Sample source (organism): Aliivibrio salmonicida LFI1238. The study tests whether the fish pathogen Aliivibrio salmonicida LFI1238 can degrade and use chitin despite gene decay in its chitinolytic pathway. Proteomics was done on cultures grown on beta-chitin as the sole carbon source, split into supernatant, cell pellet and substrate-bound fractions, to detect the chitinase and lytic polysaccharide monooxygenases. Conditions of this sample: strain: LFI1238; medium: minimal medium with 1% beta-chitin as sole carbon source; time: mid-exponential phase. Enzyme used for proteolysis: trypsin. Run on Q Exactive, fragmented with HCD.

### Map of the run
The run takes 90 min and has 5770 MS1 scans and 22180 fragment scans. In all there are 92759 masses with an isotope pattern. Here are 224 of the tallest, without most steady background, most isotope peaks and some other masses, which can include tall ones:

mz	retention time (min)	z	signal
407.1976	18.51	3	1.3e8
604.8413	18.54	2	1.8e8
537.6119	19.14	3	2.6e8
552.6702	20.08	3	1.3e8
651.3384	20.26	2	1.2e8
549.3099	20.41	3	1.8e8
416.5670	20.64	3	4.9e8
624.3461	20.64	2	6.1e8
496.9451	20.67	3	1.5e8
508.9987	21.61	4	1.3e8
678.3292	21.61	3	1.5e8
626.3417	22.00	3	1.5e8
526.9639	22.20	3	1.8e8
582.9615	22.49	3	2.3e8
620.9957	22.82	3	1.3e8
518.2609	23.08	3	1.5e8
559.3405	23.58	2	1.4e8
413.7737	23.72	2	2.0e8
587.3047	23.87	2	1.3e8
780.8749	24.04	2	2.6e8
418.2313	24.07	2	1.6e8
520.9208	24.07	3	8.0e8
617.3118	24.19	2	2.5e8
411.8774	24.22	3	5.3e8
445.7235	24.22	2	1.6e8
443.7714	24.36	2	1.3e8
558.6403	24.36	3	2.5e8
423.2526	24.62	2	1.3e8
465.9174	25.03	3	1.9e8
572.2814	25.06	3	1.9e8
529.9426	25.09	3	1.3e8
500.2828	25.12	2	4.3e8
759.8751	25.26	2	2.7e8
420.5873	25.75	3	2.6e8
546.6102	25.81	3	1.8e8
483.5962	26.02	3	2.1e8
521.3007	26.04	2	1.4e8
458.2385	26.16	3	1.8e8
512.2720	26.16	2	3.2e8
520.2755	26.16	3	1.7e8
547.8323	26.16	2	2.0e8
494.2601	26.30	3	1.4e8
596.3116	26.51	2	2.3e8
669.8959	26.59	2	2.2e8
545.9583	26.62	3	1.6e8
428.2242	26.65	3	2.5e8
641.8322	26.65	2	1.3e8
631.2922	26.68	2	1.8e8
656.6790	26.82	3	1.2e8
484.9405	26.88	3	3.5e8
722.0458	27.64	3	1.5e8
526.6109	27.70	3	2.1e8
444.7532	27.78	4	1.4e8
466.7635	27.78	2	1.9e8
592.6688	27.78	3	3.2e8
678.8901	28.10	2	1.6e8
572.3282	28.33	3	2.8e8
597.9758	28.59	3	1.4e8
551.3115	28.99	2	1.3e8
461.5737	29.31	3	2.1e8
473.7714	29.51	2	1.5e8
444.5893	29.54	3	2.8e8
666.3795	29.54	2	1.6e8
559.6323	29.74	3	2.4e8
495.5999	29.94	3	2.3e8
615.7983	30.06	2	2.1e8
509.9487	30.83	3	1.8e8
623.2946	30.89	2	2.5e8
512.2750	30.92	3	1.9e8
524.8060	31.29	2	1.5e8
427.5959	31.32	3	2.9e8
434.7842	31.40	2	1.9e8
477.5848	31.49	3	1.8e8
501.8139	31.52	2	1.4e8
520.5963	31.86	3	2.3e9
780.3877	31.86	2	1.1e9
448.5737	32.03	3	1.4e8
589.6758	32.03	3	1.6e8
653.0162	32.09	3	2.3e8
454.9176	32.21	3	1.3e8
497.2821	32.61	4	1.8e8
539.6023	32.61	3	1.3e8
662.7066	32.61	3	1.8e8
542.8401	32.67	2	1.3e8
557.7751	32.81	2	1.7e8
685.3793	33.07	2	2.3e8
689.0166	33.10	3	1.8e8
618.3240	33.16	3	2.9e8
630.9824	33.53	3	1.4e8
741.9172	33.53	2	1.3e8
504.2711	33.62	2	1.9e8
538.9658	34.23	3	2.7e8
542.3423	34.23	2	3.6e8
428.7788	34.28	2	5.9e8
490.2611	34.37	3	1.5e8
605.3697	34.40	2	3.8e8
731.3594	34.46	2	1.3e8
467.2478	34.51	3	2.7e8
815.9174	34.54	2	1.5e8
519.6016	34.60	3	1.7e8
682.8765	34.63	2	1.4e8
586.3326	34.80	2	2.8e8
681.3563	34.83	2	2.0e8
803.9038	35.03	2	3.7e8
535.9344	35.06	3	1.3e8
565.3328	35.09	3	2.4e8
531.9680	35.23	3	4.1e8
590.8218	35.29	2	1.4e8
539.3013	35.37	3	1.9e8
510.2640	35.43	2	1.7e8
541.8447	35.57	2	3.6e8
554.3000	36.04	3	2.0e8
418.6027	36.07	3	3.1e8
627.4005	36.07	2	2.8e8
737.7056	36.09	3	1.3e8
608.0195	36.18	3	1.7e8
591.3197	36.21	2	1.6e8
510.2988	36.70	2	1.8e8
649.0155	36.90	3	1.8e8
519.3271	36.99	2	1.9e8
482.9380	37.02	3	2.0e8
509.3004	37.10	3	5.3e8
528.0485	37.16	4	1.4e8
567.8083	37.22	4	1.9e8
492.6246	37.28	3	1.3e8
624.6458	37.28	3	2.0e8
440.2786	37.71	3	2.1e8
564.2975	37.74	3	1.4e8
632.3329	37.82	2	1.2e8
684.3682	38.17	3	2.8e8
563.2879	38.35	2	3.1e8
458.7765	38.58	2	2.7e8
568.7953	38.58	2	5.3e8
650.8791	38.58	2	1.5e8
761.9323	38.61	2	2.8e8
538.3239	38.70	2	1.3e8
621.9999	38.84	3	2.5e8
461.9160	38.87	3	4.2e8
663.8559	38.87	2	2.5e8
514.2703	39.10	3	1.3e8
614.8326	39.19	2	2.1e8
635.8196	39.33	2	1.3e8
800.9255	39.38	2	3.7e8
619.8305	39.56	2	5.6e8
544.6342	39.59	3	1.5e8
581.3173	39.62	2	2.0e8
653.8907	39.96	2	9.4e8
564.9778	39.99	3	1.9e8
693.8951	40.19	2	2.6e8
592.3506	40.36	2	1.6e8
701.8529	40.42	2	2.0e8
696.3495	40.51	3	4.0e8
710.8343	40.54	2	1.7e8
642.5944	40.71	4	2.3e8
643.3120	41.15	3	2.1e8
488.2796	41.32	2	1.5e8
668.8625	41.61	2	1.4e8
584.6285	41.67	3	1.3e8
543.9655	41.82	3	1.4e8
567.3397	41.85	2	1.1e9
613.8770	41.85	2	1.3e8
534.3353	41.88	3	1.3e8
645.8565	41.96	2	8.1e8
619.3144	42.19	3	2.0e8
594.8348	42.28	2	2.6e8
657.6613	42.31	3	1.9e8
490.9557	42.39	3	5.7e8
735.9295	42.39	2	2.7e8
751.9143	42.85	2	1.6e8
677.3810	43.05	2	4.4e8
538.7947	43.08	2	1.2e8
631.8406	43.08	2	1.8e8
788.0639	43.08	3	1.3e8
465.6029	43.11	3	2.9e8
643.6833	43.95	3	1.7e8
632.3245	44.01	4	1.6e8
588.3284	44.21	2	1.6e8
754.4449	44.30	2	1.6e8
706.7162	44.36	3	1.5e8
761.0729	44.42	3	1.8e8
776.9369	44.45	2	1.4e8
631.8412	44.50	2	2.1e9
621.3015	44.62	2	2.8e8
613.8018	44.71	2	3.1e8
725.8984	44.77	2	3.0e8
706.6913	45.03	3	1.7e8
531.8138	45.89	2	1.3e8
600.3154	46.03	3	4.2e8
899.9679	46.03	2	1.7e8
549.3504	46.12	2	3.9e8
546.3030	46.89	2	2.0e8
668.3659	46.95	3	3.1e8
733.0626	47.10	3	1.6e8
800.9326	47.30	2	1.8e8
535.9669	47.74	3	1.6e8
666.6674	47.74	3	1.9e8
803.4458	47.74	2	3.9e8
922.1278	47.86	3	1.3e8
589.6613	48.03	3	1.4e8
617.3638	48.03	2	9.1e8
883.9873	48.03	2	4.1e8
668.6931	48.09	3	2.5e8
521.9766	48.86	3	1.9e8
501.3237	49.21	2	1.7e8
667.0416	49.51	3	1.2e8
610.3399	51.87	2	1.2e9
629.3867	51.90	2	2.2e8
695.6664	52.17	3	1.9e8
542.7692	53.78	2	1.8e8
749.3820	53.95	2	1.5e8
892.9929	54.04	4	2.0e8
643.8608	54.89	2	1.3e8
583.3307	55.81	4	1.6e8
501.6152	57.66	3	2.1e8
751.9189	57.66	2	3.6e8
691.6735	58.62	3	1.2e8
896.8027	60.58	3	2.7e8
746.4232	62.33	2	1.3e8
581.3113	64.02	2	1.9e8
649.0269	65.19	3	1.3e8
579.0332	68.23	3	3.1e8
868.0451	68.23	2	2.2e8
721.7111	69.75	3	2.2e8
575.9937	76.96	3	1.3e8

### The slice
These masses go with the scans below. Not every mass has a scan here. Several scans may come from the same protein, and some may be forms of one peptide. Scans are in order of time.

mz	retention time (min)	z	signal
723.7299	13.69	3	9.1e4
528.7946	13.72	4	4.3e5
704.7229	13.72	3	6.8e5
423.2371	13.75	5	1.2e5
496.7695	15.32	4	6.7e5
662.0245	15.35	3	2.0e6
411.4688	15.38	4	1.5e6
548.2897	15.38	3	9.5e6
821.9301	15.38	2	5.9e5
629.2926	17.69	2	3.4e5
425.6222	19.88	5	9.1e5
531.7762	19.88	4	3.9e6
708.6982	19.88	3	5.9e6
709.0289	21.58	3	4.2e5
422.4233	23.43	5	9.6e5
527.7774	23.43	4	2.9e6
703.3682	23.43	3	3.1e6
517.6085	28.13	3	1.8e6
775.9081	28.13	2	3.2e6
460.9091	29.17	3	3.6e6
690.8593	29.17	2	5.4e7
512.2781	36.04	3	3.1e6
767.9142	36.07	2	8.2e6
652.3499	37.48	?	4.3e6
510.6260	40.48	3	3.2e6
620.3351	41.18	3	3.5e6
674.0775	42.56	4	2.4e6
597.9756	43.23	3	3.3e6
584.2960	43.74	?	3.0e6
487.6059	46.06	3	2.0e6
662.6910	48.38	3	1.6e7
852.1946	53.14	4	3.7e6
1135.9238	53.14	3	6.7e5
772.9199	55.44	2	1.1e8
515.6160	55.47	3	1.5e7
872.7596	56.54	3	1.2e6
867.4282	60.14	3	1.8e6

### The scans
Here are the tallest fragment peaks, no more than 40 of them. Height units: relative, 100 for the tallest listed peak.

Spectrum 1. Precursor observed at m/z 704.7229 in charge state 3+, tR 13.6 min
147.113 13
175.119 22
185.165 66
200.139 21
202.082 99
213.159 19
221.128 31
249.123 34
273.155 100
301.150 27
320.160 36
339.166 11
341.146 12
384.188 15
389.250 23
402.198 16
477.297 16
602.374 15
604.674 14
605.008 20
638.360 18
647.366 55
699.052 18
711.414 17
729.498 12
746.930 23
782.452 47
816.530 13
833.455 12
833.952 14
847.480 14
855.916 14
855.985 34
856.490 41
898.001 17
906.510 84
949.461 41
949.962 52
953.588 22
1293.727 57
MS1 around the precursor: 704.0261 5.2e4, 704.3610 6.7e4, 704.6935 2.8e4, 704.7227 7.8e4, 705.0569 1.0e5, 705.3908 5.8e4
Likeliest peptide: SGGVTFAAKPQDHSLKVNKK - 0.99
Interpreted peaks:
| m/z | ion |
|---|---|
| 147.11 | y1 |
| 389.25 | y3 |
| 729.50 | y6 |
| 816.53 | y7 |
| 953.59 | y8 |
| 477.30 | y8(2+) |
| 1293.73 | y11 |
| 647.37 | y11(2+) |
| 711.41 | y12(2+) |
| 746.93 | y13(2+) |
| 782.45 | y14(2+) |
| 855.99 | y15(2+) |
| 906.51 | y16(2+) |
| 202.08 | b3 |
| 301.15 | b4 |
| 402.20 | b5 |
| 638.36 | y11-18(2+) |
| 847.48 | y15-17(2+) |
| 898.00 | y16-17(2+) |
| 384.19 | b5-18 |
| 273.16 | a4 |
| 699.05 | precursor-17(3+) |
| 200.14 | int. AK |
| 221.13 | int. TF-28 |
| 249.12 | int. TF |
| 320.16 | int. TFA |
| 341.15 | int. PQD |
| 856.49 | y15(2+) isotope |

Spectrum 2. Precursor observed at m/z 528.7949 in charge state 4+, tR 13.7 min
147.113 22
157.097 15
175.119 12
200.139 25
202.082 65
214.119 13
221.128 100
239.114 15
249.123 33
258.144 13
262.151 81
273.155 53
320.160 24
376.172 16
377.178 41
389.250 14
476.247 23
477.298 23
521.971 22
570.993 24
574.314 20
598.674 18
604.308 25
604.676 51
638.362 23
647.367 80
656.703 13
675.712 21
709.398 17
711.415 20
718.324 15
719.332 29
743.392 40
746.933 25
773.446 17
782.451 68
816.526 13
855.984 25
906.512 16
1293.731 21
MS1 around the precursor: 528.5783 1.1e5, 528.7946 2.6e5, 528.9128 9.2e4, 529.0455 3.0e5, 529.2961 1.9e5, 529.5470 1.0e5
Same neutral mass as scan 1, at another charge and at about the same time. Recurring here: that scan's y8(2+), y11, y11(2+), y12(2+), y13(2+), y14(2+), y15(2+) and y16(2+).
Likeliest peptide: SGGVTFAAKPQDHSLKVNKK - 0.99
Interpreted peaks:
| m/z | ion |
|---|---|
| 147.11 | y1 |
| 389.25 | y3 |
| 816.53 | y7 |
| 477.30 | y8(2+) |
| 1293.73 | y11 |
| 647.37 | y11(2+) |
| 711.42 | y12(2+) |
| 746.93 | y13(2+) |
| 782.45 | y14(2+) |
| 521.97 | y14(3+) |
| 855.98 | y15(2+) |
| 570.99 | y15(3+) |
| 906.51 | y16(2+) |
| 604.68 | y16(3+) |
| 656.70 | y18(3+) |
| 675.71 | y19(3+) |
| 202.08 | b3 |
| 638.36 | y11-18(2+) |
| 773.45 | y14-18(2+) |
| 157.10 | int. GV |
| 200.14 | int. AK |
| 214.12 | int. VN |
| 221.13 | int. TF-28 |
| 249.12 | int. TF |
| 258.14 | int. GVT |
| 320.16 | int. TFA |
Likely also present: THHVENFDQVDSR (3+), giving y1 175.12, b2 239.11, y2 262.15, b3 376.17, y3 377.18, y4 476.25, y5 604.31, b6 718.32, y6 719.33

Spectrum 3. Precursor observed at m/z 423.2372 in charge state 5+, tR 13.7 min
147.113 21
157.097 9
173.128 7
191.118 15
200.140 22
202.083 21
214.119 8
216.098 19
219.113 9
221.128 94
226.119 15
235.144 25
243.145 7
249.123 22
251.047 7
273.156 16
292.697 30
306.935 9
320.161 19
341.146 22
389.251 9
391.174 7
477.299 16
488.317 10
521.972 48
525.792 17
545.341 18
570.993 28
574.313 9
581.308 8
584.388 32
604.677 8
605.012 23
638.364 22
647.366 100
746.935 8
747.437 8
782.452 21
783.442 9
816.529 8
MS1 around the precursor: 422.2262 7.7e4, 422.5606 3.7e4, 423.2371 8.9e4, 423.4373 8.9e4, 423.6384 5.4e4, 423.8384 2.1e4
The same neutral mass as scan 2, in a different charge state and at about the same time. The peaks in common include that scan's y7, y8(2+), y11(2+), y13(2+), y14(2+), y14(3+), y15(3+) and y16(3+).
Likeliest peptide: SGGVTFAAKPQDHSLKVNKK - 0.99
Interpreted peaks:
| m/z | ion |
|---|---|
| 147.11 | y1 |
| 389.25 | y3 |
| 488.32 | y4 |
| 816.53 | y7 |
| 477.30 | y8(2+) |
| 647.37 | y11(2+) |
| 746.94 | y13(2+) |
| 782.45 | y14(2+) |
| 521.97 | y14(3+) |
| 570.99 | y15(3+) |
| 604.68 | y16(3+) |
| 202.08 | b3 |
| 638.36 | y11-18(2+) |
| 214.12 | int. GGV |
| 320.16 | int. TFA |
| 341.15 | int. PQD |
| 747.44 | y13(2+) isotope |

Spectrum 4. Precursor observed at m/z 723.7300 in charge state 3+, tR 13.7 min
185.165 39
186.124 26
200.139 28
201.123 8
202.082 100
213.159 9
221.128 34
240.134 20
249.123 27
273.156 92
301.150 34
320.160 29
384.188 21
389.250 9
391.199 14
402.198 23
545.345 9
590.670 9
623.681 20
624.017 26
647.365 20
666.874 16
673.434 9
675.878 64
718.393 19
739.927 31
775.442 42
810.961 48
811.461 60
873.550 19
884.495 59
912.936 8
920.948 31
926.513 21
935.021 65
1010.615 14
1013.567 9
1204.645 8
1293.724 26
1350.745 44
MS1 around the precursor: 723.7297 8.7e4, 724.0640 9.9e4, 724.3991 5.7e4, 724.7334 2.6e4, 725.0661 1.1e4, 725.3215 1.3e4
Likeliest peptide: SGGVTFAAKPQDHSLK(+57.02)VNKK - 0.35; alternatively SGGVTFAAKPQDHSLKVNK(+57.02)K - 0.25; alternatively SGGVTFAAKPQDHSLKVNKK(+57.02) - 0.10; alternatively another sequence or form - 0.30
Interpreted peaks (first sequence):
| m/z | ion |
|---|---|
| 389.25 | y3 |
| 673.43 | y5 |
| 873.55 | y7 |
| 1010.62 | y8 |
| 1350.75 | y11 |
| 675.88 | y11(2+) |
| 739.93 | y12(2+) |
| 775.44 | y13(2+) |
| 810.96 | y14(2+) |
| 884.50 | y15(2+) |
| 935.02 | y16(2+) |
| 202.08 | b3 |
| 301.15 | b4 |
| 402.20 | b5 |
| 666.87 | y11-18(2+) |
| 926.51 | y16-17(2+) |
| 384.19 | b5-18 |
| 273.16 | a4 |
| 200.14 | int. AK |
| 201.12 | int. VT |
| 221.13 | int. TF-28 |
| 249.12 | int. TF |
| 320.16 | int. TFA |
| 391.20 | int. TFAA |
| 811.46 | y14(2+) isotope |

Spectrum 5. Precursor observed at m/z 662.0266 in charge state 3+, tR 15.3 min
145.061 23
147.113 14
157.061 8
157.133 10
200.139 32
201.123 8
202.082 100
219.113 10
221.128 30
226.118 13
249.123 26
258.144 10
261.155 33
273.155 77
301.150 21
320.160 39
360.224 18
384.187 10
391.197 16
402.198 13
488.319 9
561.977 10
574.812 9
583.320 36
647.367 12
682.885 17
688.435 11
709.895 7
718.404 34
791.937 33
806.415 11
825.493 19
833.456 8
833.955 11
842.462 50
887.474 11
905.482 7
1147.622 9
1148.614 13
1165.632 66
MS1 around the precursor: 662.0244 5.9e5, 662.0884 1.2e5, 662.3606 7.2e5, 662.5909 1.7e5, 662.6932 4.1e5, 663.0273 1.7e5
Against scan 1, the neutral mass is about 128.09 Da lighter. The peaks in common include scan 1's b3, b4, b5 and y1. Shifted by that mass, divided by the ion's charge: that scan's y3 to 261.16 (y2 here), y7 to 688.44 (y6 here), y8 to 825.49 (y7 here), y11 to 1165.63 (y10 here), y11(2+) to 583.32 (y10(2+) here).
Likeliest peptide: SGGVTFAAKPQDHSLKVNK - 0.99
Interpreted peaks:
| m/z | ion |
|---|---|
| 147.11 | y1 |
| 261.16 | y2 |
| 360.22 | y3 |
| 488.32 | y4 |
| 688.44 | y6 |
| 825.49 | y7 |
| 1165.63 | y10 |
| 583.32 | y10(2+) |
| 647.37 | y11(2+) |
| 682.89 | y12(2+) |
| 718.40 | y13(2+) |
| 791.94 | y14(2+) |
| 842.46 | y15(2+) |
| 145.06 | b2 |
| 202.08 | b3 |
| 301.15 | b4 |
| 402.20 | b5 |
| 1147.62 | y10-18 |
| 1148.61 | y10-17 |
| 574.81 | y10-17(2+) |
| 709.90 | y13-17(2+) |
| 833.46 | y15-18(2+) |
| 833.96 | y15-17(2+) |
| 384.19 | b5-18 |
| 273.16 | a4 |
| 200.14 | int. AK |
| 201.12 | int. VT |
| 219.11 | int. FA |
| 221.13 | int. TF-28 |
| 226.12 | int. PQ |
| 249.12 | int. TF |
| 258.14 | int. GVT |
| 320.16 | int. TFA |
| 391.20 | int. TFAA |

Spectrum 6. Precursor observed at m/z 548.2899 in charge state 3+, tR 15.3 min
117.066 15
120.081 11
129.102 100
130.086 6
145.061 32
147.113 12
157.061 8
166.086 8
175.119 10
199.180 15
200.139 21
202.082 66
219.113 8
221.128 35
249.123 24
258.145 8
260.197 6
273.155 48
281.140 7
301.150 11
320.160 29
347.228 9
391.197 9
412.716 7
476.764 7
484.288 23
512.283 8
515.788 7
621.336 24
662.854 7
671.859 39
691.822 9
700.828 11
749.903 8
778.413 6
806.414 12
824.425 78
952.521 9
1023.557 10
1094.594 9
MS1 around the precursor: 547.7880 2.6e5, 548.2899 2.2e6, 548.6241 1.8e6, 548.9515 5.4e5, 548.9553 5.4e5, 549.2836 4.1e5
Relative to scan 5, this peptide measures about 341.21 Da lighter. The peaks in common include that scan's b2, b3, b4 and y1. Shifted by that mass, divided by the ion's charge: that scan's y6 to 347.23 (y3 here), y7 to 484.29 (y4 here), y10 to 824.43 (y7 here), y10(2+) to 412.72 (y7(2+) here), y11(2+) to 476.76 (y8(2+) here).
Likeliest peptide: SGGVTFAAKPQDHSLK - 0.99
Interpreted peaks:
| m/z | ion |
|---|---|
| 147.11 | y1 |
| 260.20 | y2 |
| 347.23 | y3 |
| 484.29 | y4 |
| 824.43 | y7 |
| 412.72 | y7(2+) |
| 952.52 | y8 |
| 476.76 | y8(2+) |
| 1023.56 | y9 |
| 512.28 | y9(2+) |
| 1094.59 | y10 |
| 621.34 | y11(2+) |
| 671.86 | y12(2+) |
| 749.90 | y14(2+) |
| 778.41 | y15(2+) |
| 145.06 | b2 |
| 202.08 | b3 |
| 301.15 | b4 |
| 129.10 | y1-18 |
| 130.09 | y1-17 |
| 806.41 | y7-18 |
| 662.85 | y12-18(2+) |
| 117.07 | a2 |
| 273.16 | a4 |
| 200.14 | int. AK |
| 219.11 | int. FA |
| 221.13 | int. TF-28 |
| 249.12 | int. TF |
| 258.15 | int. GVT |
| 320.16 | int. TFA |
| 391.20 | int. TFAA |
| 120.08 | imm. F |

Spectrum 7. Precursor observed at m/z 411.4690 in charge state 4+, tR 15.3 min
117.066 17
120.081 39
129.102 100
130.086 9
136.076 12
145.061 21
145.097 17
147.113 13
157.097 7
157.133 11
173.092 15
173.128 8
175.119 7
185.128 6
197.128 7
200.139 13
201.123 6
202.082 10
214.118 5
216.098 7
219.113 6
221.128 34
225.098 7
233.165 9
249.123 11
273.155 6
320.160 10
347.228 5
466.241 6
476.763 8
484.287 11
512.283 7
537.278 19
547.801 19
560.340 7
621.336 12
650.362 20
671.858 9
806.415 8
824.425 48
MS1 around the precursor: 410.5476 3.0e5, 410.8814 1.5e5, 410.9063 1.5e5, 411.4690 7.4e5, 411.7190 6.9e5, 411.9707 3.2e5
The same neutral mass as scan 6, in a different charge state and at about the same time. Shared peaks include scan 6's y1, y3, y4, y7, y8(2+), y9(2+), y11(2+) and y12(2+).
Likeliest peptide: SGGVTFAAKPQDHSLK - 0.99
Interpreted peaks:
| m/z | ion |
|---|---|
| 147.11 | y1 |
| 347.23 | y3 |
| 484.29 | y4 |
| 824.43 | y7 |
| 476.76 | y8(2+) |
| 512.28 | y9(2+) |
| 547.80 | y10(2+) |
| 621.34 | y11(2+) |
| 671.86 | y12(2+) |
| 145.06 | b2 |
| 202.08 | b3 |
| 129.10 | y1-18 |
| 130.09 | y1-17 |
| 806.42 | y7-18 |
| 117.07 | a2 |
| 214.12 | int. GGV |
| 320.16 | int. TFA |
| 120.08 | imm. F |

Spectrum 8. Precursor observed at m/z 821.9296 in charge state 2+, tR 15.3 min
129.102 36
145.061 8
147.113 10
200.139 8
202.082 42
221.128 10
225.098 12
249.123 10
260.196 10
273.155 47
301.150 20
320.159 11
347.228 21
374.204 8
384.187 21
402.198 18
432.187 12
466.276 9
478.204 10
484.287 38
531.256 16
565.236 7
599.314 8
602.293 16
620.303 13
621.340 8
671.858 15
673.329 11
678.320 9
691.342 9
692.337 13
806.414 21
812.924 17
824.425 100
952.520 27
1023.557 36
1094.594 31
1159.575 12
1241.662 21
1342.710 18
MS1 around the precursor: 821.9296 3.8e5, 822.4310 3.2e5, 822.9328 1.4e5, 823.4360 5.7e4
Same neutral mass as scan 7, at another charge and at about the same time. Recurring here: scan 7's b2, b3, y1, y3, y4, y7, y11(2+) and y12(2+).
Likeliest peptide: SGGVTFAAKPQDHSLK - 0.99
Interpreted peaks:
| m/z | ion |
|---|---|
| 147.11 | y1 |
| 260.20 | y2 |
| 347.23 | y3 |
| 484.29 | y4 |
| 599.31 | y5 |
| 824.43 | y7 |
| 952.52 | y8 |
| 1023.56 | y9 |
| 1094.59 | y10 |
| 1241.66 | y11 |
| 621.34 | y11(2+) |
| 1342.71 | y12 |
| 671.86 | y12(2+) |
| 145.06 | b2 |
| 202.08 | b3 |
| 301.15 | b4 |
| 402.20 | b5 |
| 620.30 | b7 |
| 691.34 | b8 |
| 1159.58 | b12 |
| 692.34 | b14(2+) |
| 129.10 | y1-18 |
| 466.28 | y4-18 |
| 806.41 | y7-18 |
| 384.19 | b5-18 |
| 531.26 | b6-18 |
| 602.29 | b7-18 |
| 673.33 | b8-18 |
| 273.16 | a4 |
| 374.20 | a5 |
| 812.92 | precursor-18(2+) |
| 200.14 | int. AK |
| 221.13 | int. TF-28 |
| 225.10 | int. HS |
| 249.12 | int. TF |
| 320.16 | int. TFA |
| 478.20 | int. PQDH |
| 565.24 | int. PQDHS |
| 678.32 | int. PQDHSL |

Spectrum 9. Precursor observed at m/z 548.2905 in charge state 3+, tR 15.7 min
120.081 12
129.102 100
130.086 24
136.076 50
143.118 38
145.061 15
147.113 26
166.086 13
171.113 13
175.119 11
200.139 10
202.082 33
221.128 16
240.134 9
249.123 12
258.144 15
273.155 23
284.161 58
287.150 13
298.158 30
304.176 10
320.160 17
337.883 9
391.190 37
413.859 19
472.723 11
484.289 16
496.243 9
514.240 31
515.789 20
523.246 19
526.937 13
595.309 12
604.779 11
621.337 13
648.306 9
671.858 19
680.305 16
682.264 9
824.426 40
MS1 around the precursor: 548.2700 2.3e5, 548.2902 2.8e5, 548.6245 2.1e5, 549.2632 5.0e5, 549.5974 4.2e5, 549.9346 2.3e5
The same precursor as scan 6 and at about the same time. Recurring here: scan 6's b2, b3, y1, y4, y7, y11(2+) and y12(2+).
Likeliest peptide: SGGVTFAAKPQDHSLK - 0.90
Interpreted peaks:
| m/z | ion |
|---|---|
| 147.11 | y1 |
| 484.29 | y4 |
| 824.43 | y7 |
| 621.34 | y11(2+) |
| 671.86 | y12(2+) |
| 145.06 | b2 |
| 202.08 | b3 |
| 129.10 | y1-18 |
| 130.09 | y1-17 |
| 240.13 | int. GVT-18 |
| 258.14 | int. GVT |
| 320.16 | int. TFA |
| 120.08 | imm. F |

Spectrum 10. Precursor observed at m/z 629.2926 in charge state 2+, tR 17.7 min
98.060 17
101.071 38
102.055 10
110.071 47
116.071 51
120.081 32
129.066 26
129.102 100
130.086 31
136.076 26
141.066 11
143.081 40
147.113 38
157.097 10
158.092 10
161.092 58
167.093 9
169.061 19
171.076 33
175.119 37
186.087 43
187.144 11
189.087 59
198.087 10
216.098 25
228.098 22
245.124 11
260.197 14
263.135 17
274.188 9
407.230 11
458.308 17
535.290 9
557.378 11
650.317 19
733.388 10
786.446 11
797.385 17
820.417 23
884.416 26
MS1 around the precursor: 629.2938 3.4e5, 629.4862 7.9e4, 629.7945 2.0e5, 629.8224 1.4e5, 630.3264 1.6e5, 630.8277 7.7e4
Likeliest peptide: STGQSFDQM(+15.99)LK - 0.99
Interpreted peaks:
| m/z | ion |
|---|---|
| 147.11 | y1 |
| 260.20 | y2 |
| 407.23 | y3 |
| 535.29 | y4 |
| 650.32 | y5 |
| 797.39 | y6 |
| 884.42 | y7 |
| 189.09 | b2 |
| 129.10 | y1-18 |
| 130.09 | y1-17 |
| 733.39 | y6-64 |
| 820.42 | y7-64 |
| 171.08 | b2-18 |
| 228.10 | b3-18 |
| 161.09 | a2 |
| 101.07 | imm. Q |
| 120.08 | imm. F |

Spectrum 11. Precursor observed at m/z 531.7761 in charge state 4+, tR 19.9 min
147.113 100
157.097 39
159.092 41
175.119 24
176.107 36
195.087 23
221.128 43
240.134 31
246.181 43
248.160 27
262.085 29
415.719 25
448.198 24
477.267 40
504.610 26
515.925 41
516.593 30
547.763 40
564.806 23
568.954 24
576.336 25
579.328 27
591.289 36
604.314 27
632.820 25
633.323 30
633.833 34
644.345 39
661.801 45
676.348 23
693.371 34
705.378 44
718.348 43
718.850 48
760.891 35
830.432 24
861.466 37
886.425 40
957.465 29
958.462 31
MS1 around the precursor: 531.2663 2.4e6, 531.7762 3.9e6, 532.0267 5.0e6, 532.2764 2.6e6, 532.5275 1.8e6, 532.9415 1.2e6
Likeliest peptide: KLNM(+15.99)TPTGHAGGIHNWFVK - 0.99
Interpreted peaks:
| m/z | ion |
|---|---|
| 147.11 | y1 |
| 246.18 | y2 |
| 579.33 | y4 |
| 693.37 | y5 |
| 830.43 | y6 |
| 415.72 | y6(2+) |
| 564.81 | y10(2+) |
| 760.89 | y14(2+) |
| 604.31 | b5 |
| 591.29 | b12(2+) |
| 515.93 | b15(3+) |
| 676.35 | y5-17 |
| 448.20 | int. NWF |
| 159.09 | imm. W |

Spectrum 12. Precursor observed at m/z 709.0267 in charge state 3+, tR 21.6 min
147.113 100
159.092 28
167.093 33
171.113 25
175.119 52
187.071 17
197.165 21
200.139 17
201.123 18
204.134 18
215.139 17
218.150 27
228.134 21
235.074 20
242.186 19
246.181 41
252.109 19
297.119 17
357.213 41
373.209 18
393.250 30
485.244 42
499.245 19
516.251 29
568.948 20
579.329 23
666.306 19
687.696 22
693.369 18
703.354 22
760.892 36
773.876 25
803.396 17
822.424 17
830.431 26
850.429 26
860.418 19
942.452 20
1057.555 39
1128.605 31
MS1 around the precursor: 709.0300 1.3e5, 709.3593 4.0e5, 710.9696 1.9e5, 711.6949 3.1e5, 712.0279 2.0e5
Relative to scan 11, this peptide measures about 0.98 Da heavier. Recurring here: that scan's y1, y2, y4, y5, y6 and y14(2+).
Likeliest peptide: KLN(+0.98)M(+15.99)TPTGHAGGIHNWFVK - 0.99
Interpreted peaks:
| m/z | ion |
|---|---|
| 147.11 | y1 |
| 246.18 | y2 |
| 393.25 | y3 |
| 579.33 | y4 |
| 693.37 | y5 |
| 830.43 | y6 |
| 1057.56 | y9 |
| 1128.61 | y10 |
| 760.89 | y14(2+) |
| 942.45 | y17(2+) |
| 242.19 | b2 |
| 357.21 | b3 |
| 803.40 | b7 |
| 860.42 | b8 |
| 499.25 | b9(2+) |
| 773.88 | b15(2+) |
| 687.70 | precursor-64(3+) |
| 703.35 | precursor-17(3+) |
| 171.11 | int. GI |
| 228.13 | int. GGI |
| 252.11 | int. HN |
| 159.09 | imm. W |

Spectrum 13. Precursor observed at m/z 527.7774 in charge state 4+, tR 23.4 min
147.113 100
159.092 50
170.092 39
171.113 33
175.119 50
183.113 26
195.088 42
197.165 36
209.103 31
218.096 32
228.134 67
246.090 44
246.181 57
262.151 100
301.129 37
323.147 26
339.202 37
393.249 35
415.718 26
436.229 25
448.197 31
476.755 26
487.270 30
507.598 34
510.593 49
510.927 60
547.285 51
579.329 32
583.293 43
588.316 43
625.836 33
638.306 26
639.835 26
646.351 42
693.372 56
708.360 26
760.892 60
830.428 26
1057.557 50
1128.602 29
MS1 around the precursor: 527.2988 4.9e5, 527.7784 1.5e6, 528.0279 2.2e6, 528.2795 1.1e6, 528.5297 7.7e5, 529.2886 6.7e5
Against scan 11, this peptide measures about 15.99 Da lighter. The peaks in common include scan 11's y1, y2, y4, y5, y6, y6(2+) and y14(2+). Moved by the same mass, divided by the ion's charge: that scan's b5 to 588.32, b12(2+) to 583.29, b15(3+) to 510.59.
Likeliest peptide: KLNMTPTGHAGGIHNWFVK - 0.99
Interpreted peaks:
| m/z | ion |
|---|---|
| 147.11 | y1 |
| 246.18 | y2 |
| 393.25 | y3 |
| 579.33 | y4 |
| 693.37 | y5 |
| 830.43 | y6 |
| 415.72 | y6(2+) |
| 1057.56 | y9 |
| 1128.60 | y10 |
| 760.89 | y14(2+) |
| 507.60 | y14(3+) |
| 487.27 | b4 |
| 588.32 | b5 |
| 583.29 | b12(2+) |
| 639.84 | b13(2+) |
| 708.36 | b14(2+) |
| 510.59 | b15(3+) |
| 339.20 | b3-17 |
| 171.11 | int. GI |
| 195.09 | int. GH |
| 209.10 | int. HA |
| 218.10 | int. NM-28 |
| 228.13 | int. LN |
| 246.09 | int. NM |
| 301.13 | int. NW |
| 323.15 | int. GHAG |
| 448.20 | int. NWF |
| 159.09 | imm. W |
| 510.93 | b15(3+) isotope |

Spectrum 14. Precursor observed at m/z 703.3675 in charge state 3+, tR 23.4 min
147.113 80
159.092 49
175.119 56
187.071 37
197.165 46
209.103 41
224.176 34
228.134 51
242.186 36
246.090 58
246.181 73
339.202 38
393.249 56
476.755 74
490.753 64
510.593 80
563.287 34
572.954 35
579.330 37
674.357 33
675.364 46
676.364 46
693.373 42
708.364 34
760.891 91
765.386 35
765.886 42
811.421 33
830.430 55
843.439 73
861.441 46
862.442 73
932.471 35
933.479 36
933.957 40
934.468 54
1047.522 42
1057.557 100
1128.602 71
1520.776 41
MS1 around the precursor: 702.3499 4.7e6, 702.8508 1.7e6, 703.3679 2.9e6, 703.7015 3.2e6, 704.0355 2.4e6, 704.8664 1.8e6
Same neutral mass as scan 13, at another charge and at about the same time. The peaks in common include that scan's y2, y3, y4, y5, y6, y9, y10 and y14(2+).
Likeliest peptide: KLNMTPTGHAGGIHNWFVK - 0.99
Interpreted peaks:
| m/z | ion |
|---|---|
| 147.11 | y1 |
| 246.18 | y2 |
| 393.25 | y3 |
| 579.33 | y4 |
| 693.37 | y5 |
| 830.43 | y6 |
| 1057.56 | y9 |
| 1128.60 | y10 |
| 1520.78 | y14 |
| 760.89 | y14(2+) |
| 811.42 | y15(2+) |
| 933.96 | y17(2+) |
| 242.19 | b2 |
| 843.44 | b8 |
| 490.75 | b9(2+) |
| 708.36 | b14(2+) |
| 765.39 | b15(2+) |
| 224.18 | b2-18 |
| 339.20 | b3-17 |
| 209.10 | int. HA |
| 228.13 | int. LN |
| 246.09 | int. NM |
| 159.09 | imm. W |
| 765.89 | b15(2+) isotope |

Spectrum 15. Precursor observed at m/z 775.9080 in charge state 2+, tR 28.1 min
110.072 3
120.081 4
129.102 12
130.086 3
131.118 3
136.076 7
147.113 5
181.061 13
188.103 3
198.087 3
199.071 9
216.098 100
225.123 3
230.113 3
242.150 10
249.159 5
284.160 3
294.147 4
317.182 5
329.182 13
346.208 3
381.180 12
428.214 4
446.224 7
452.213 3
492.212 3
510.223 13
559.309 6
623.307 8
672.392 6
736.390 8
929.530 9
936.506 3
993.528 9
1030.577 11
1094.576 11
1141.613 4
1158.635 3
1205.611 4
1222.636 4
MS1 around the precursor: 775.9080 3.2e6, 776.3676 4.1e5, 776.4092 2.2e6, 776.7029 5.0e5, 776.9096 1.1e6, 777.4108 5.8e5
Likeliest peptide: SQIQTGSILIESM(+15.99)K - 0.99
Interpreted peaks:
| m/z | ion |
|---|---|
| 147.11 | y1 |
| 294.15 | y2 |
| 381.18 | y3 |
| 510.22 | y4 |
| 623.31 | y5 |
| 736.39 | y6 |
| 936.51 | y8 |
| 993.53 | y9 |
| 1094.58 | y10 |
| 1222.64 | y11 |
| 216.10 | b2 |
| 329.18 | b3 |
| 129.10 | y1-18 |
| 130.09 | y1-17 |
| 317.18 | y3-64 |
| 446.22 | y4-64 |
| 492.21 | y4-18 |
| 559.31 | y5-64 |
| 672.39 | y6-64 |
| 929.53 | y9-64 |
| 1030.58 | y10-64 |
| 1158.64 | y11-64 |
| 1205.61 | y11-17 |
| 198.09 | b2-18 |
| 199.07 | b2-17 |
| 188.10 | a2 |
| 230.11 | int. QT |
| 242.15 | int. QI |

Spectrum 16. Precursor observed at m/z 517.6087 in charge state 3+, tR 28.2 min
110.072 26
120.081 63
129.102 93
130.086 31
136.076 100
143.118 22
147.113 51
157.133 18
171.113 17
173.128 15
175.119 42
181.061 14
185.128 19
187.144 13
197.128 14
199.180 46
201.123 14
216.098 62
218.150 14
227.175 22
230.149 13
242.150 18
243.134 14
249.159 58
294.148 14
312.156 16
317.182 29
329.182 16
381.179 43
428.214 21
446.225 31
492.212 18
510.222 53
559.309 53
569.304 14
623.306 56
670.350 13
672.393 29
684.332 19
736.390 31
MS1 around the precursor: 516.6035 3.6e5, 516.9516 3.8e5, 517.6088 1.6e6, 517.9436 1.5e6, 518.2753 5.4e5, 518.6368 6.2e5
Same neutral mass as scan 15, at another charge and at about the same time. Shared peaks include that scan's b2, b3, y1, y2, y3, y4, y5 and y6.
Likeliest peptide: SQIQTGSILIESM(+15.99)K - 0.99
Interpreted peaks:
| m/z | ion |
|---|---|
| 147.11 | y1 |
| 294.15 | y2 |
| 381.18 | y3 |
| 510.22 | y4 |
| 623.31 | y5 |
| 312.16 | y5(2+) |
| 736.39 | y6 |
| 216.10 | b2 |
| 329.18 | b3 |
| 129.10 | y1-18 |
| 130.09 | y1-17 |
| 230.15 | y2-64 |
| 317.18 | y3-64 |
| 446.23 | y4-64 |
| 492.21 | y4-18 |
| 559.31 | y5-64 |
| 672.39 | y6-64 |
| 684.33 | b7-18 |

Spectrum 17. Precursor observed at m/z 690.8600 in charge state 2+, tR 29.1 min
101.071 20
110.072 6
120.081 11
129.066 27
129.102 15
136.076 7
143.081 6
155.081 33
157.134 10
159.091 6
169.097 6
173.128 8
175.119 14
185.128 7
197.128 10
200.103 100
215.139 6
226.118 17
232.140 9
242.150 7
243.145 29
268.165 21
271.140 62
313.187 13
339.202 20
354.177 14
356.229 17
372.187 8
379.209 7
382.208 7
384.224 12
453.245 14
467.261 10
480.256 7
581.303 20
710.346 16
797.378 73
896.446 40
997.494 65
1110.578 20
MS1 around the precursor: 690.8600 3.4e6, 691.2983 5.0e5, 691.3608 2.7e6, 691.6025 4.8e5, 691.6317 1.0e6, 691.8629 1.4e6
Likeliest peptide: GAAALTVSETTFGR - 0.99
Interpreted peaks:
| m/z | ion |
|---|---|
| 175.12 | y1 |
| 232.14 | y2 |
| 379.21 | y3 |
| 480.26 | y4 |
| 581.30 | y5 |
| 710.35 | y6 |
| 797.38 | y7 |
| 896.45 | y8 |
| 997.49 | y9 |
| 1110.58 | y10 |
| 129.07 | b2 |
| 200.10 | b3 |
| 271.14 | b4 |
| 384.22 | b5 |
| 467.26 | b6-18 |
| 101.07 | a2 |
| 243.15 | a4 |
| 356.23 | a5 |
| 143.08 | int. AA |
| 157.13 | int. AL-28 |
| 185.13 | int. AL |
| 197.13 | int. LT-18 |
| 215.14 | int. LT |
| 120.08 | imm. F |

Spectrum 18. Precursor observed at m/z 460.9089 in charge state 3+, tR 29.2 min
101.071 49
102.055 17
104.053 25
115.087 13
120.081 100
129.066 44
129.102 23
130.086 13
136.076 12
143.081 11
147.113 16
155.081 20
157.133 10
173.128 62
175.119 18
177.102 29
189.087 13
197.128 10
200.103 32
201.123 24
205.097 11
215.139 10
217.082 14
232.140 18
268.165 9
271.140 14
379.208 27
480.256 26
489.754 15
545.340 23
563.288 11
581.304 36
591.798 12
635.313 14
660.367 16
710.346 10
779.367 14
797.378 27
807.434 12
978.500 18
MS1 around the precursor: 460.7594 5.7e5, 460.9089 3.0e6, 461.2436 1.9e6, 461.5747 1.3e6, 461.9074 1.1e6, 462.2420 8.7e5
Same neutral mass as scan 17, in a different charge state and at about the same time. Shared peaks include scan 17's b4, y1, y2, y3, y4, y5, y6 and y7.
Likeliest peptide: GAAALTVSETTFGR - 0.99
Interpreted peaks:
| m/z | ion |
|---|---|
| 175.12 | y1 |
| 232.14 | y2 |
| 379.21 | y3 |
| 480.26 | y4 |
| 581.30 | y5 |
| 710.35 | y6 |
| 797.38 | y7 |
| 129.07 | b2 |
| 200.10 | b3 |
| 271.14 | b4 |
| 563.29 | y5-18 |
| 779.37 | y7-18 |
| 101.07 | a2 |
| 115.09 | int. AA-28 |
| 143.08 | int. AA |
| 173.13 | int. TV-28 |
| 177.10 | int. FG-28 |
| 189.09 | int. SE-28 |
| 197.13 | int. LT-18 |
| 201.12 | int. TV |
| 205.10 | int. FG |
| 215.14 | int. LT |
| 217.08 | int. SE |
| 102.06 | imm. E |
| 120.08 | imm. F |

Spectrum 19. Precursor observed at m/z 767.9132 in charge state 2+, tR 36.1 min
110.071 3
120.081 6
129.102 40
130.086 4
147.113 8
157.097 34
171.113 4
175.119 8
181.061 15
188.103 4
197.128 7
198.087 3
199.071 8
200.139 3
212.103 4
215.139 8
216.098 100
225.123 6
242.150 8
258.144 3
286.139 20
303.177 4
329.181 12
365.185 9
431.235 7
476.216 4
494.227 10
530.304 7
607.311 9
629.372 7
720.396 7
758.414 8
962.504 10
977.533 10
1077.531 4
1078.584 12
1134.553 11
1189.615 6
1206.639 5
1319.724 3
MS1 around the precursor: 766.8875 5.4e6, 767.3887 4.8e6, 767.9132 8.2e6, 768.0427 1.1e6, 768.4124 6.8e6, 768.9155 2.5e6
Compared with scan 15, the neutral mass is about 15.99 Da lighter. Shared peaks include scan 15's b2, b3 and y1. Moved by the same mass: scan 15's y3 to 365.19, y4 to 494.23, y5 to 607.31, y6 to 720.40, y9 to 977.53.
Likeliest peptide: SQIQTGSILIESMK - 0.99
Interpreted peaks:
| m/z | ion |
|---|---|
| 147.11 | y1 |
| 365.19 | y3 |
| 494.23 | y4 |
| 607.31 | y5 |
| 720.40 | y6 |
| 977.53 | y9 |
| 1078.58 | y10 |
| 1206.64 | y11 |
| 1319.72 | y12 |
| 216.10 | b2 |
| 329.18 | b3 |
| 129.10 | y1-18 |
| 130.09 | y1-17 |
| 476.22 | y4-18 |
| 1189.62 | y11-17 |
| 198.09 | b2-18 |
| 199.07 | b2-17 |
| 188.10 | a2 |
| 242.15 | int. QI |
| 258.14 | int. GSI |

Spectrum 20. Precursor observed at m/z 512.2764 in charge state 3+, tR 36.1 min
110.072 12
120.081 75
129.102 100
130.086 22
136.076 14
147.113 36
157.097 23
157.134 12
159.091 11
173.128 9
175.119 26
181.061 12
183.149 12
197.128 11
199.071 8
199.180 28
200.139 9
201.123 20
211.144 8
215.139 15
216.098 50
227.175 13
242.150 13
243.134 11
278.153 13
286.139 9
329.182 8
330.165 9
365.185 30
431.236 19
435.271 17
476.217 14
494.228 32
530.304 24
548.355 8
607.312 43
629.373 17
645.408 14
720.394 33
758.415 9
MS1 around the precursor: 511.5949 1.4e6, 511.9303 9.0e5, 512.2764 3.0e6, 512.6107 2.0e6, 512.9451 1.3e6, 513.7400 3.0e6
Same neutral mass as scan 19, at another charge and at about the same time. Recurring here: scan 19's b2, b3, y1, y3, y4, y5 and y6.
Likeliest peptide: SQIQTGSILIESMK - 0.99
Interpreted peaks:
| m/z | ion |
|---|---|
| 147.11 | y1 |
| 278.15 | y2 |
| 365.19 | y3 |
| 494.23 | y4 |
| 607.31 | y5 |
| 720.39 | y6 |
| 216.10 | b2 |
| 329.18 | b3 |
| 129.10 | y1-18 |
| 130.09 | y1-17 |
| 476.22 | y4-18 |
| 199.07 | b2-17 |
| 330.17 | int. IES |

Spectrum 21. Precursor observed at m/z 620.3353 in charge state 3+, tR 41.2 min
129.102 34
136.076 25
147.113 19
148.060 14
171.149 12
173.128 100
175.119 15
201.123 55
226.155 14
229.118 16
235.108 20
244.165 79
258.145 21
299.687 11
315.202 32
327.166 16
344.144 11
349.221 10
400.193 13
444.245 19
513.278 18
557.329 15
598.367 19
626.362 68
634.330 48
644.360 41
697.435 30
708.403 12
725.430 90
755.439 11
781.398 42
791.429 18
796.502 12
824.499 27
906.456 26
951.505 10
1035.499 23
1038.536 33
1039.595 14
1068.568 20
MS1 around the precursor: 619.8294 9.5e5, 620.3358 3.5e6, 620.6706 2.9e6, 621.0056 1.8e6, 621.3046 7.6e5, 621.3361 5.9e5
Likeliest peptide: QDRLIVVEDFSIEAPK - 0.99
Interpreted peaks:
| m/z | ion |
|---|---|
| 147.11 | y1 |
| 244.17 | y2 |
| 315.20 | y3 |
| 444.25 | y4 |
| 557.33 | y5 |
| 644.36 | y6 |
| 791.43 | y7 |
| 906.46 | y8 |
| 1035.50 | y9 |
| 400.19 | b3 |
| 513.28 | b4 |
| 626.36 | b5 |
| 725.43 | b6 |
| 824.50 | b7 |
| 1068.57 | b9 |
| 129.10 | y1-18 |
| 226.16 | y2-18 |
| 708.40 | b6-17 |
| 598.37 | a5 |
| 697.44 | a6 |
| 796.50 | a7 |
| 229.12 | int. VE |
| 235.11 | int. FS |
| 344.14 | int. VED |
Likely also present: SLSGIFPQSFR (2+), giving y1 175.12, b2 201.12, y5 634.33, y6 781.40, y8 951.51, y9 1038.54

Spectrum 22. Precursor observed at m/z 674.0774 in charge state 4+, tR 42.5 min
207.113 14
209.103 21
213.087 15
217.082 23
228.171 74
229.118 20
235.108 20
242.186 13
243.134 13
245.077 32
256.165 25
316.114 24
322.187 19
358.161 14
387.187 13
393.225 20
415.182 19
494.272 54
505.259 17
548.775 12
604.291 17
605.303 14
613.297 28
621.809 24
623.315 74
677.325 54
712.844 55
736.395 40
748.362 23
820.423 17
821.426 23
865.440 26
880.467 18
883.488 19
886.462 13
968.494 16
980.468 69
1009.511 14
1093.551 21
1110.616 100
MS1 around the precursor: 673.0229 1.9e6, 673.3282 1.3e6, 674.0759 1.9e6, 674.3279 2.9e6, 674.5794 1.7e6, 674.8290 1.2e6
Likeliest peptide: unidentified

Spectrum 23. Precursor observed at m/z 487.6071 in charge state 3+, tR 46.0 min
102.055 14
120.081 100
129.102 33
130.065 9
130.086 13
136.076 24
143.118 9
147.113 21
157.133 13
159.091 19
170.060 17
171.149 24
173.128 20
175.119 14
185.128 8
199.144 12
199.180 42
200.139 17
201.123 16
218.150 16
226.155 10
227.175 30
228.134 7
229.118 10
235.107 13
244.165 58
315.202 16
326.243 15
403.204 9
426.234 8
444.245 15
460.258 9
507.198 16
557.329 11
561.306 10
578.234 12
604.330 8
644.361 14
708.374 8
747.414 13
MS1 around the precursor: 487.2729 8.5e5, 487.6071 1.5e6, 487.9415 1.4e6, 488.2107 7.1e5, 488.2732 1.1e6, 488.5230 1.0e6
Likeliest peptide: LIVVEDFSIEAPK via the M+1 peak - 0.99
Interpreted peaks:
| m/z | ion |
|---|---|
| 147.11 | y1 |
| 244.17 | y2 |
| 315.20 | y3 |
| 444.25 | y4 |
| 557.33 | y5 |
| 644.36 | y6 |
| 227.18 | b2 |
| 326.24 | b3 |
| 129.10 | y1-18 |
| 130.09 | y1-17 |
| 226.16 | y2-18 |
| 426.23 | y4-18 |
| 199.18 | a2 |
| 171.15 | int. VV-28 |
| 173.13 | int. SI-28 |
| 199.14 | int. VV |
| 201.12 | int. SI |
| 229.12 | int. VE |
| 235.11 | int. FS |
| 102.06 | imm. E |
| 120.08 | imm. F |

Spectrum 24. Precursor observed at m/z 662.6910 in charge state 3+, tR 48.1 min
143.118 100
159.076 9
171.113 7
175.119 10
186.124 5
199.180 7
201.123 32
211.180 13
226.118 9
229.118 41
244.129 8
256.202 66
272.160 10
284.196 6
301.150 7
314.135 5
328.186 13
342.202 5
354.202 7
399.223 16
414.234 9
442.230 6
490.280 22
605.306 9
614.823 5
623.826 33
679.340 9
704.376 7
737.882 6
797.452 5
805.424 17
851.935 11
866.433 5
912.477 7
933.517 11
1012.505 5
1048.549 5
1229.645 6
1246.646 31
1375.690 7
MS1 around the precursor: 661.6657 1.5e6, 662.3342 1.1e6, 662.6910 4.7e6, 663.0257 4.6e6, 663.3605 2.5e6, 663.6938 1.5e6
Likeliest peptide: VDARDVAGIDPVSLVAFNK - 0.60; alternatively another sequence or form - 0.40
Interpreted peaks:
| m/z | ion |
|---|---|
| 1012.51 | b10 |
| 244.13 | y2-17 |

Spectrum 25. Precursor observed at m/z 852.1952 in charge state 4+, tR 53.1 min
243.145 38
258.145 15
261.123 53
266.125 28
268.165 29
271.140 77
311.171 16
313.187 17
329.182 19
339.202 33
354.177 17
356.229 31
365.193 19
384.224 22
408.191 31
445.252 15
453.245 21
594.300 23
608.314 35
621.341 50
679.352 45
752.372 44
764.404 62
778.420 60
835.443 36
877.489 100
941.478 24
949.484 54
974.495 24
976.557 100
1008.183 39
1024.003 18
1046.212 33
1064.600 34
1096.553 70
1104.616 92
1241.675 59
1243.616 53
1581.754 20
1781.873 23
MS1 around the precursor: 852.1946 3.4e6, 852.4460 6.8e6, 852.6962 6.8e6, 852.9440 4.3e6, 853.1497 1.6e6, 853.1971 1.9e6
Likeliest peptide: GAAALTVSETTFGREFNEALVHQVVVAYAAGAR - 0.90
Interpreted peaks:
| m/z | ion |
|---|---|
| 445.25 | y5 |
| 608.31 | y6 |
| 679.35 | y7 |
| 778.42 | y8 |
| 877.49 | y9 |
| 976.56 | y10 |
| 1104.62 | y11 |
| 1241.68 | y12 |
| 621.34 | y12(2+) |
| 941.48 | y26(3+) |
| 974.50 | y27(3+) |
| 1008.18 | y28(3+) |
| 271.14 | b4 |
| 384.22 | b5 |
| 243.15 | a4 |
| 356.23 | a5 |
| 266.13 | int. HQ |
| 365.19 | int. VHQ |
Likely also present: ISPYFFNAGLFNTGR (2+), giving y5 594.30, y7 764.40, y8 835.44, y9 949.48, y10 1096.55, y11 1243.62

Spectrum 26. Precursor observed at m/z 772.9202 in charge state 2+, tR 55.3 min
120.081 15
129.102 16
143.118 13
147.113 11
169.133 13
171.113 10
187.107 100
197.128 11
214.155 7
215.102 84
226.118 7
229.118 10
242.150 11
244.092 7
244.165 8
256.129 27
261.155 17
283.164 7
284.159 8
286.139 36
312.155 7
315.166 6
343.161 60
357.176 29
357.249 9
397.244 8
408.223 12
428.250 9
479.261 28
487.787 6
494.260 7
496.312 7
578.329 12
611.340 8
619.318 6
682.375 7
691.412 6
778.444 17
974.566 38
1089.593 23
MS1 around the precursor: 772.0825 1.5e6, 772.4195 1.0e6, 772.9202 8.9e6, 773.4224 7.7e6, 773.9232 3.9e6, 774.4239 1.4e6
Likeliest peptide: DVAGIDPVSLVAFNK - 0.99
Interpreted peaks:
| m/z | ion |
|---|---|
| 147.11 | y1 |
| 261.16 | y2 |
| 408.22 | y3 |
| 479.26 | y4 |
| 578.33 | y5 |
| 691.41 | y6 |
| 778.44 | y7 |
| 974.57 | y9 |
| 487.79 | y9(2+) |
| 1089.59 | y10 |
| 215.10 | b2 |
| 286.14 | b3 |
| 343.16 | b4 |
| 129.10 | y1-18 |
| 187.11 | a2 |
| 315.17 | a4 |
| 143.12 | int. VA-28 |
| 169.13 | int. PV-28 |
| 171.11 | int. VA |
| 197.13 | int. PV |
| 229.12 | int. ID |
| 242.15 | int. AGI |
| 284.16 | int. PVS |
| 312.16 | int. DPV |
| 357.18 | int. AGID |
| 397.24 | int. PVSL |
| 496.31 | int. PVSLV |
| 120.08 | imm. F |

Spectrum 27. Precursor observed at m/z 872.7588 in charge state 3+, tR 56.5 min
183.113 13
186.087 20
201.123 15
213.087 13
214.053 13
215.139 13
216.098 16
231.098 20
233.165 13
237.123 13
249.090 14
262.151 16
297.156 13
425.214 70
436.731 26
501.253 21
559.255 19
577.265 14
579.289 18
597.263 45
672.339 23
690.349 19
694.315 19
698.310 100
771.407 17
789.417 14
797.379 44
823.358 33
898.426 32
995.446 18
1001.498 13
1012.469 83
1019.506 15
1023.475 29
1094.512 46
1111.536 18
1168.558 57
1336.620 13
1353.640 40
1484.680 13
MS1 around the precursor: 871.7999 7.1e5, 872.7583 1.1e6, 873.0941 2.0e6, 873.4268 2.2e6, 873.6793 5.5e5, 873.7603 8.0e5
Likeliest peptide: TM(+15.99)GTGLLVTELMGQGVNTVTGDYSR - 0.99
Interpreted peaks:
| m/z | ion |
|---|---|
| 262.15 | y2 |
| 425.21 | y3 |
| 597.26 | y5 |
| 698.31 | y6 |
| 797.38 | y7 |
| 898.43 | y8 |
| 1012.47 | y9 |
| 1111.54 | y10 |
| 1168.56 | y11 |
| 1353.64 | y13 |
| 1484.68 | y14 |
| 249.09 | b2 |
| 577.27 | b6 |
| 690.35 | b7 |
| 789.42 | b8 |
| 1019.51 | b10 |
| 995.45 | y9-17 |
| 1094.51 | y10-17 |
| 1336.62 | y13-17 |
| 559.26 | b6-18 |
| 672.34 | b7-18 |
| 771.41 | b8-18 |
| 1001.50 | b10-18 |
| 183.11 | int. VT-18 |
| 186.09 | int. GQ |
| 201.12 | int. VT |
| 213.09 | int. TE-18 |
| 216.10 | int. NT |
| 231.10 | int. TE |

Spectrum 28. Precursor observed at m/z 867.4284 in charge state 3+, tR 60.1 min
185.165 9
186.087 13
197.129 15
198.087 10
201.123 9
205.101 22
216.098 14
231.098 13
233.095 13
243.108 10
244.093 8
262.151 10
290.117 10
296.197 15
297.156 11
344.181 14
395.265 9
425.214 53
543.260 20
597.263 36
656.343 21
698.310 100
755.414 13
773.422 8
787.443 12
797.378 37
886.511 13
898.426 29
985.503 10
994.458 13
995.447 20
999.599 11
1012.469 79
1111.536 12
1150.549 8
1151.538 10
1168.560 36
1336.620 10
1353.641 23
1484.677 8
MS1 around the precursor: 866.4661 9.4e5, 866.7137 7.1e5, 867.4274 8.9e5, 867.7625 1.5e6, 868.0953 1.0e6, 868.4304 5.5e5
Compared with scan 27, this peptide measures about 15.99 Da lighter. Shared peaks include scan 27's y6, y7, y8, y9, y10, y11, y13 and y14. Shifted by that mass: scan 27's b2 to 233.10, b8 to 773.42.
Likeliest peptide: TMGTGLLVTELMGQGVNTVTGDYSR - 0.99
Interpreted peaks:
| m/z | ion |
|---|---|
| 262.15 | y2 |
| 425.21 | y3 |
| 597.26 | y5 |
| 698.31 | y6 |
| 797.38 | y7 |
| 898.43 | y8 |
| 1012.47 | y9 |
| 1111.54 | y10 |
| 1168.56 | y11 |
| 1353.64 | y13 |
| 1484.68 | y14 |
| 233.10 | b2 |
| 290.12 | b3 |
| 773.42 | b8 |
| 994.46 | y9-18 |
| 995.45 | y9-17 |
| 1150.55 | y11-18 |
| 1151.54 | y11-17 |
| 1336.62 | y13-17 |
| 543.26 | b6-18 |
| 656.34 | b7-18 |
| 755.41 | b8-18 |
| 985.50 | b10-18 |
| 205.10 | a2 |
| 186.09 | int. GQ |
| 198.09 | int. NT-18 |
| 201.12 | int. VT |
| 216.10 | int. NT |
| 231.10 | int. TE |
| 243.11 | int. GQG |
| 344.18 | int. TEL |
Likely also present: VPVVVDAGIGAPSHAAFAM(+15.99)ELGADAVLVNTAIAAAR (4+), giving b2 197.13, b3 296.20, b4 395.27, y8 787.44, y9 886.51, y10 999.60

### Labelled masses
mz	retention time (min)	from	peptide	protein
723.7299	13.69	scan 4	SGGVTFAAKPQDHSLK(+57.02)VNKK (only a guess)	rplD, if the peptide is right
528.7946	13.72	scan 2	SGGVTFAAKPQDHSLKVNKK	rplD
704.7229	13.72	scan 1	SGGVTFAAKPQDHSLKVNKK	rplD
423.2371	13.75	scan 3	SGGVTFAAKPQDHSLKVNKK	rplD
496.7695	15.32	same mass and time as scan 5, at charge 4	SGGVTFAAKPQDHSLKVNK	rplD
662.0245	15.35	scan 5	SGGVTFAAKPQDHSLKVNK	rplD
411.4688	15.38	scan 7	SGGVTFAAKPQDHSLK	rplD
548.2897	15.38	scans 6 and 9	SGGVTFAAKPQDHSLK	rplD
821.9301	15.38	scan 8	SGGVTFAAKPQDHSLK	rplD
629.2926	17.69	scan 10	STGQSFDQM(+15.99)LK	pmbA
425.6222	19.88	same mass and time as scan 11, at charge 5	KLNM(+15.99)TPTGHAGGIHNWFVK	pmbA
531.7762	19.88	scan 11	KLNM(+15.99)TPTGHAGGIHNWFVK	pmbA
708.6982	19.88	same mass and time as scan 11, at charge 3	KLNM(+15.99)TPTGHAGGIHNWFVK	pmbA
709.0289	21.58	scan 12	KLN(+0.98)M(+15.99)TPTGHAGGIHNWFVK	pmbA
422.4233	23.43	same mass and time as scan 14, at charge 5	KLNMTPTGHAGGIHNWFVK	pmbA
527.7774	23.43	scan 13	KLNMTPTGHAGGIHNWFVK	pmbA
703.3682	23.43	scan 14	KLNMTPTGHAGGIHNWFVK	pmbA
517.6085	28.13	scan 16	SQIQTGSILIESM(+15.99)K	pmbA
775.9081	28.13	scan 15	SQIQTGSILIESM(+15.99)K	pmbA
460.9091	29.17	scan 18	GAAALTVSETTFGR	rplD
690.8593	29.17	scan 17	GAAALTVSETTFGR	rplD
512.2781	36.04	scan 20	SQIQTGSILIESMK	pmbA
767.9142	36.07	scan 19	SQIQTGSILIESMK	pmbA
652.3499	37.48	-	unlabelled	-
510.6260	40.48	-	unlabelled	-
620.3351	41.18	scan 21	QDRLIVVEDFSIEAPK	rplD
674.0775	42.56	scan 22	unlabelled	-
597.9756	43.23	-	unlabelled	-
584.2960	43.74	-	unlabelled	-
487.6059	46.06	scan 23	LIVVEDFSIEAPK via the M+1 peak	rplD
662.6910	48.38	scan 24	VDARDVAGIDPVSLVAFNK (uncertain)	rplD, if the peptide is right
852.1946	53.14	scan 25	GAAALTVSETTFGREFNEALVHQVVVAYAAGAR	rplD
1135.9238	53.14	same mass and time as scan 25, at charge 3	GAAALTVSETTFGREFNEALVHQVVVAYAAGAR	rplD
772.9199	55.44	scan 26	DVAGIDPVSLVAFNK	rplD
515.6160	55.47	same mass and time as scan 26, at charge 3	DVAGIDPVSLVAFNK	rplD
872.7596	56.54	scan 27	TM(+15.99)GTGLLVTELMGQGVNTVTGDYSR	pmbA
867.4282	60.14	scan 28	TMGTGLLVTELMGQGVNTVTGDYSR	pmbA

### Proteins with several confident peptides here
- Scans 1, 2, 3, 5, 6, 7, 8, 9, 17, 18, 21, 23, 25 and 26: 8 peptides of Large ribosomal subunit protein uL4 (rplD, B6EPS6). These scans cover residues 7-39, 79-98, 114-129 and 170-184 of its 200 residues. Scans 4 and 24 may belong here too.
- Scans 10, 11, 12, 13, 14, 15, 16, 19, 20, 27 and 28: 4 peptides of Protein PmbA (Protein TldE) (pmbA, B6EM96). These scans cover residues 333-387 and 430-443 of its 447 residues.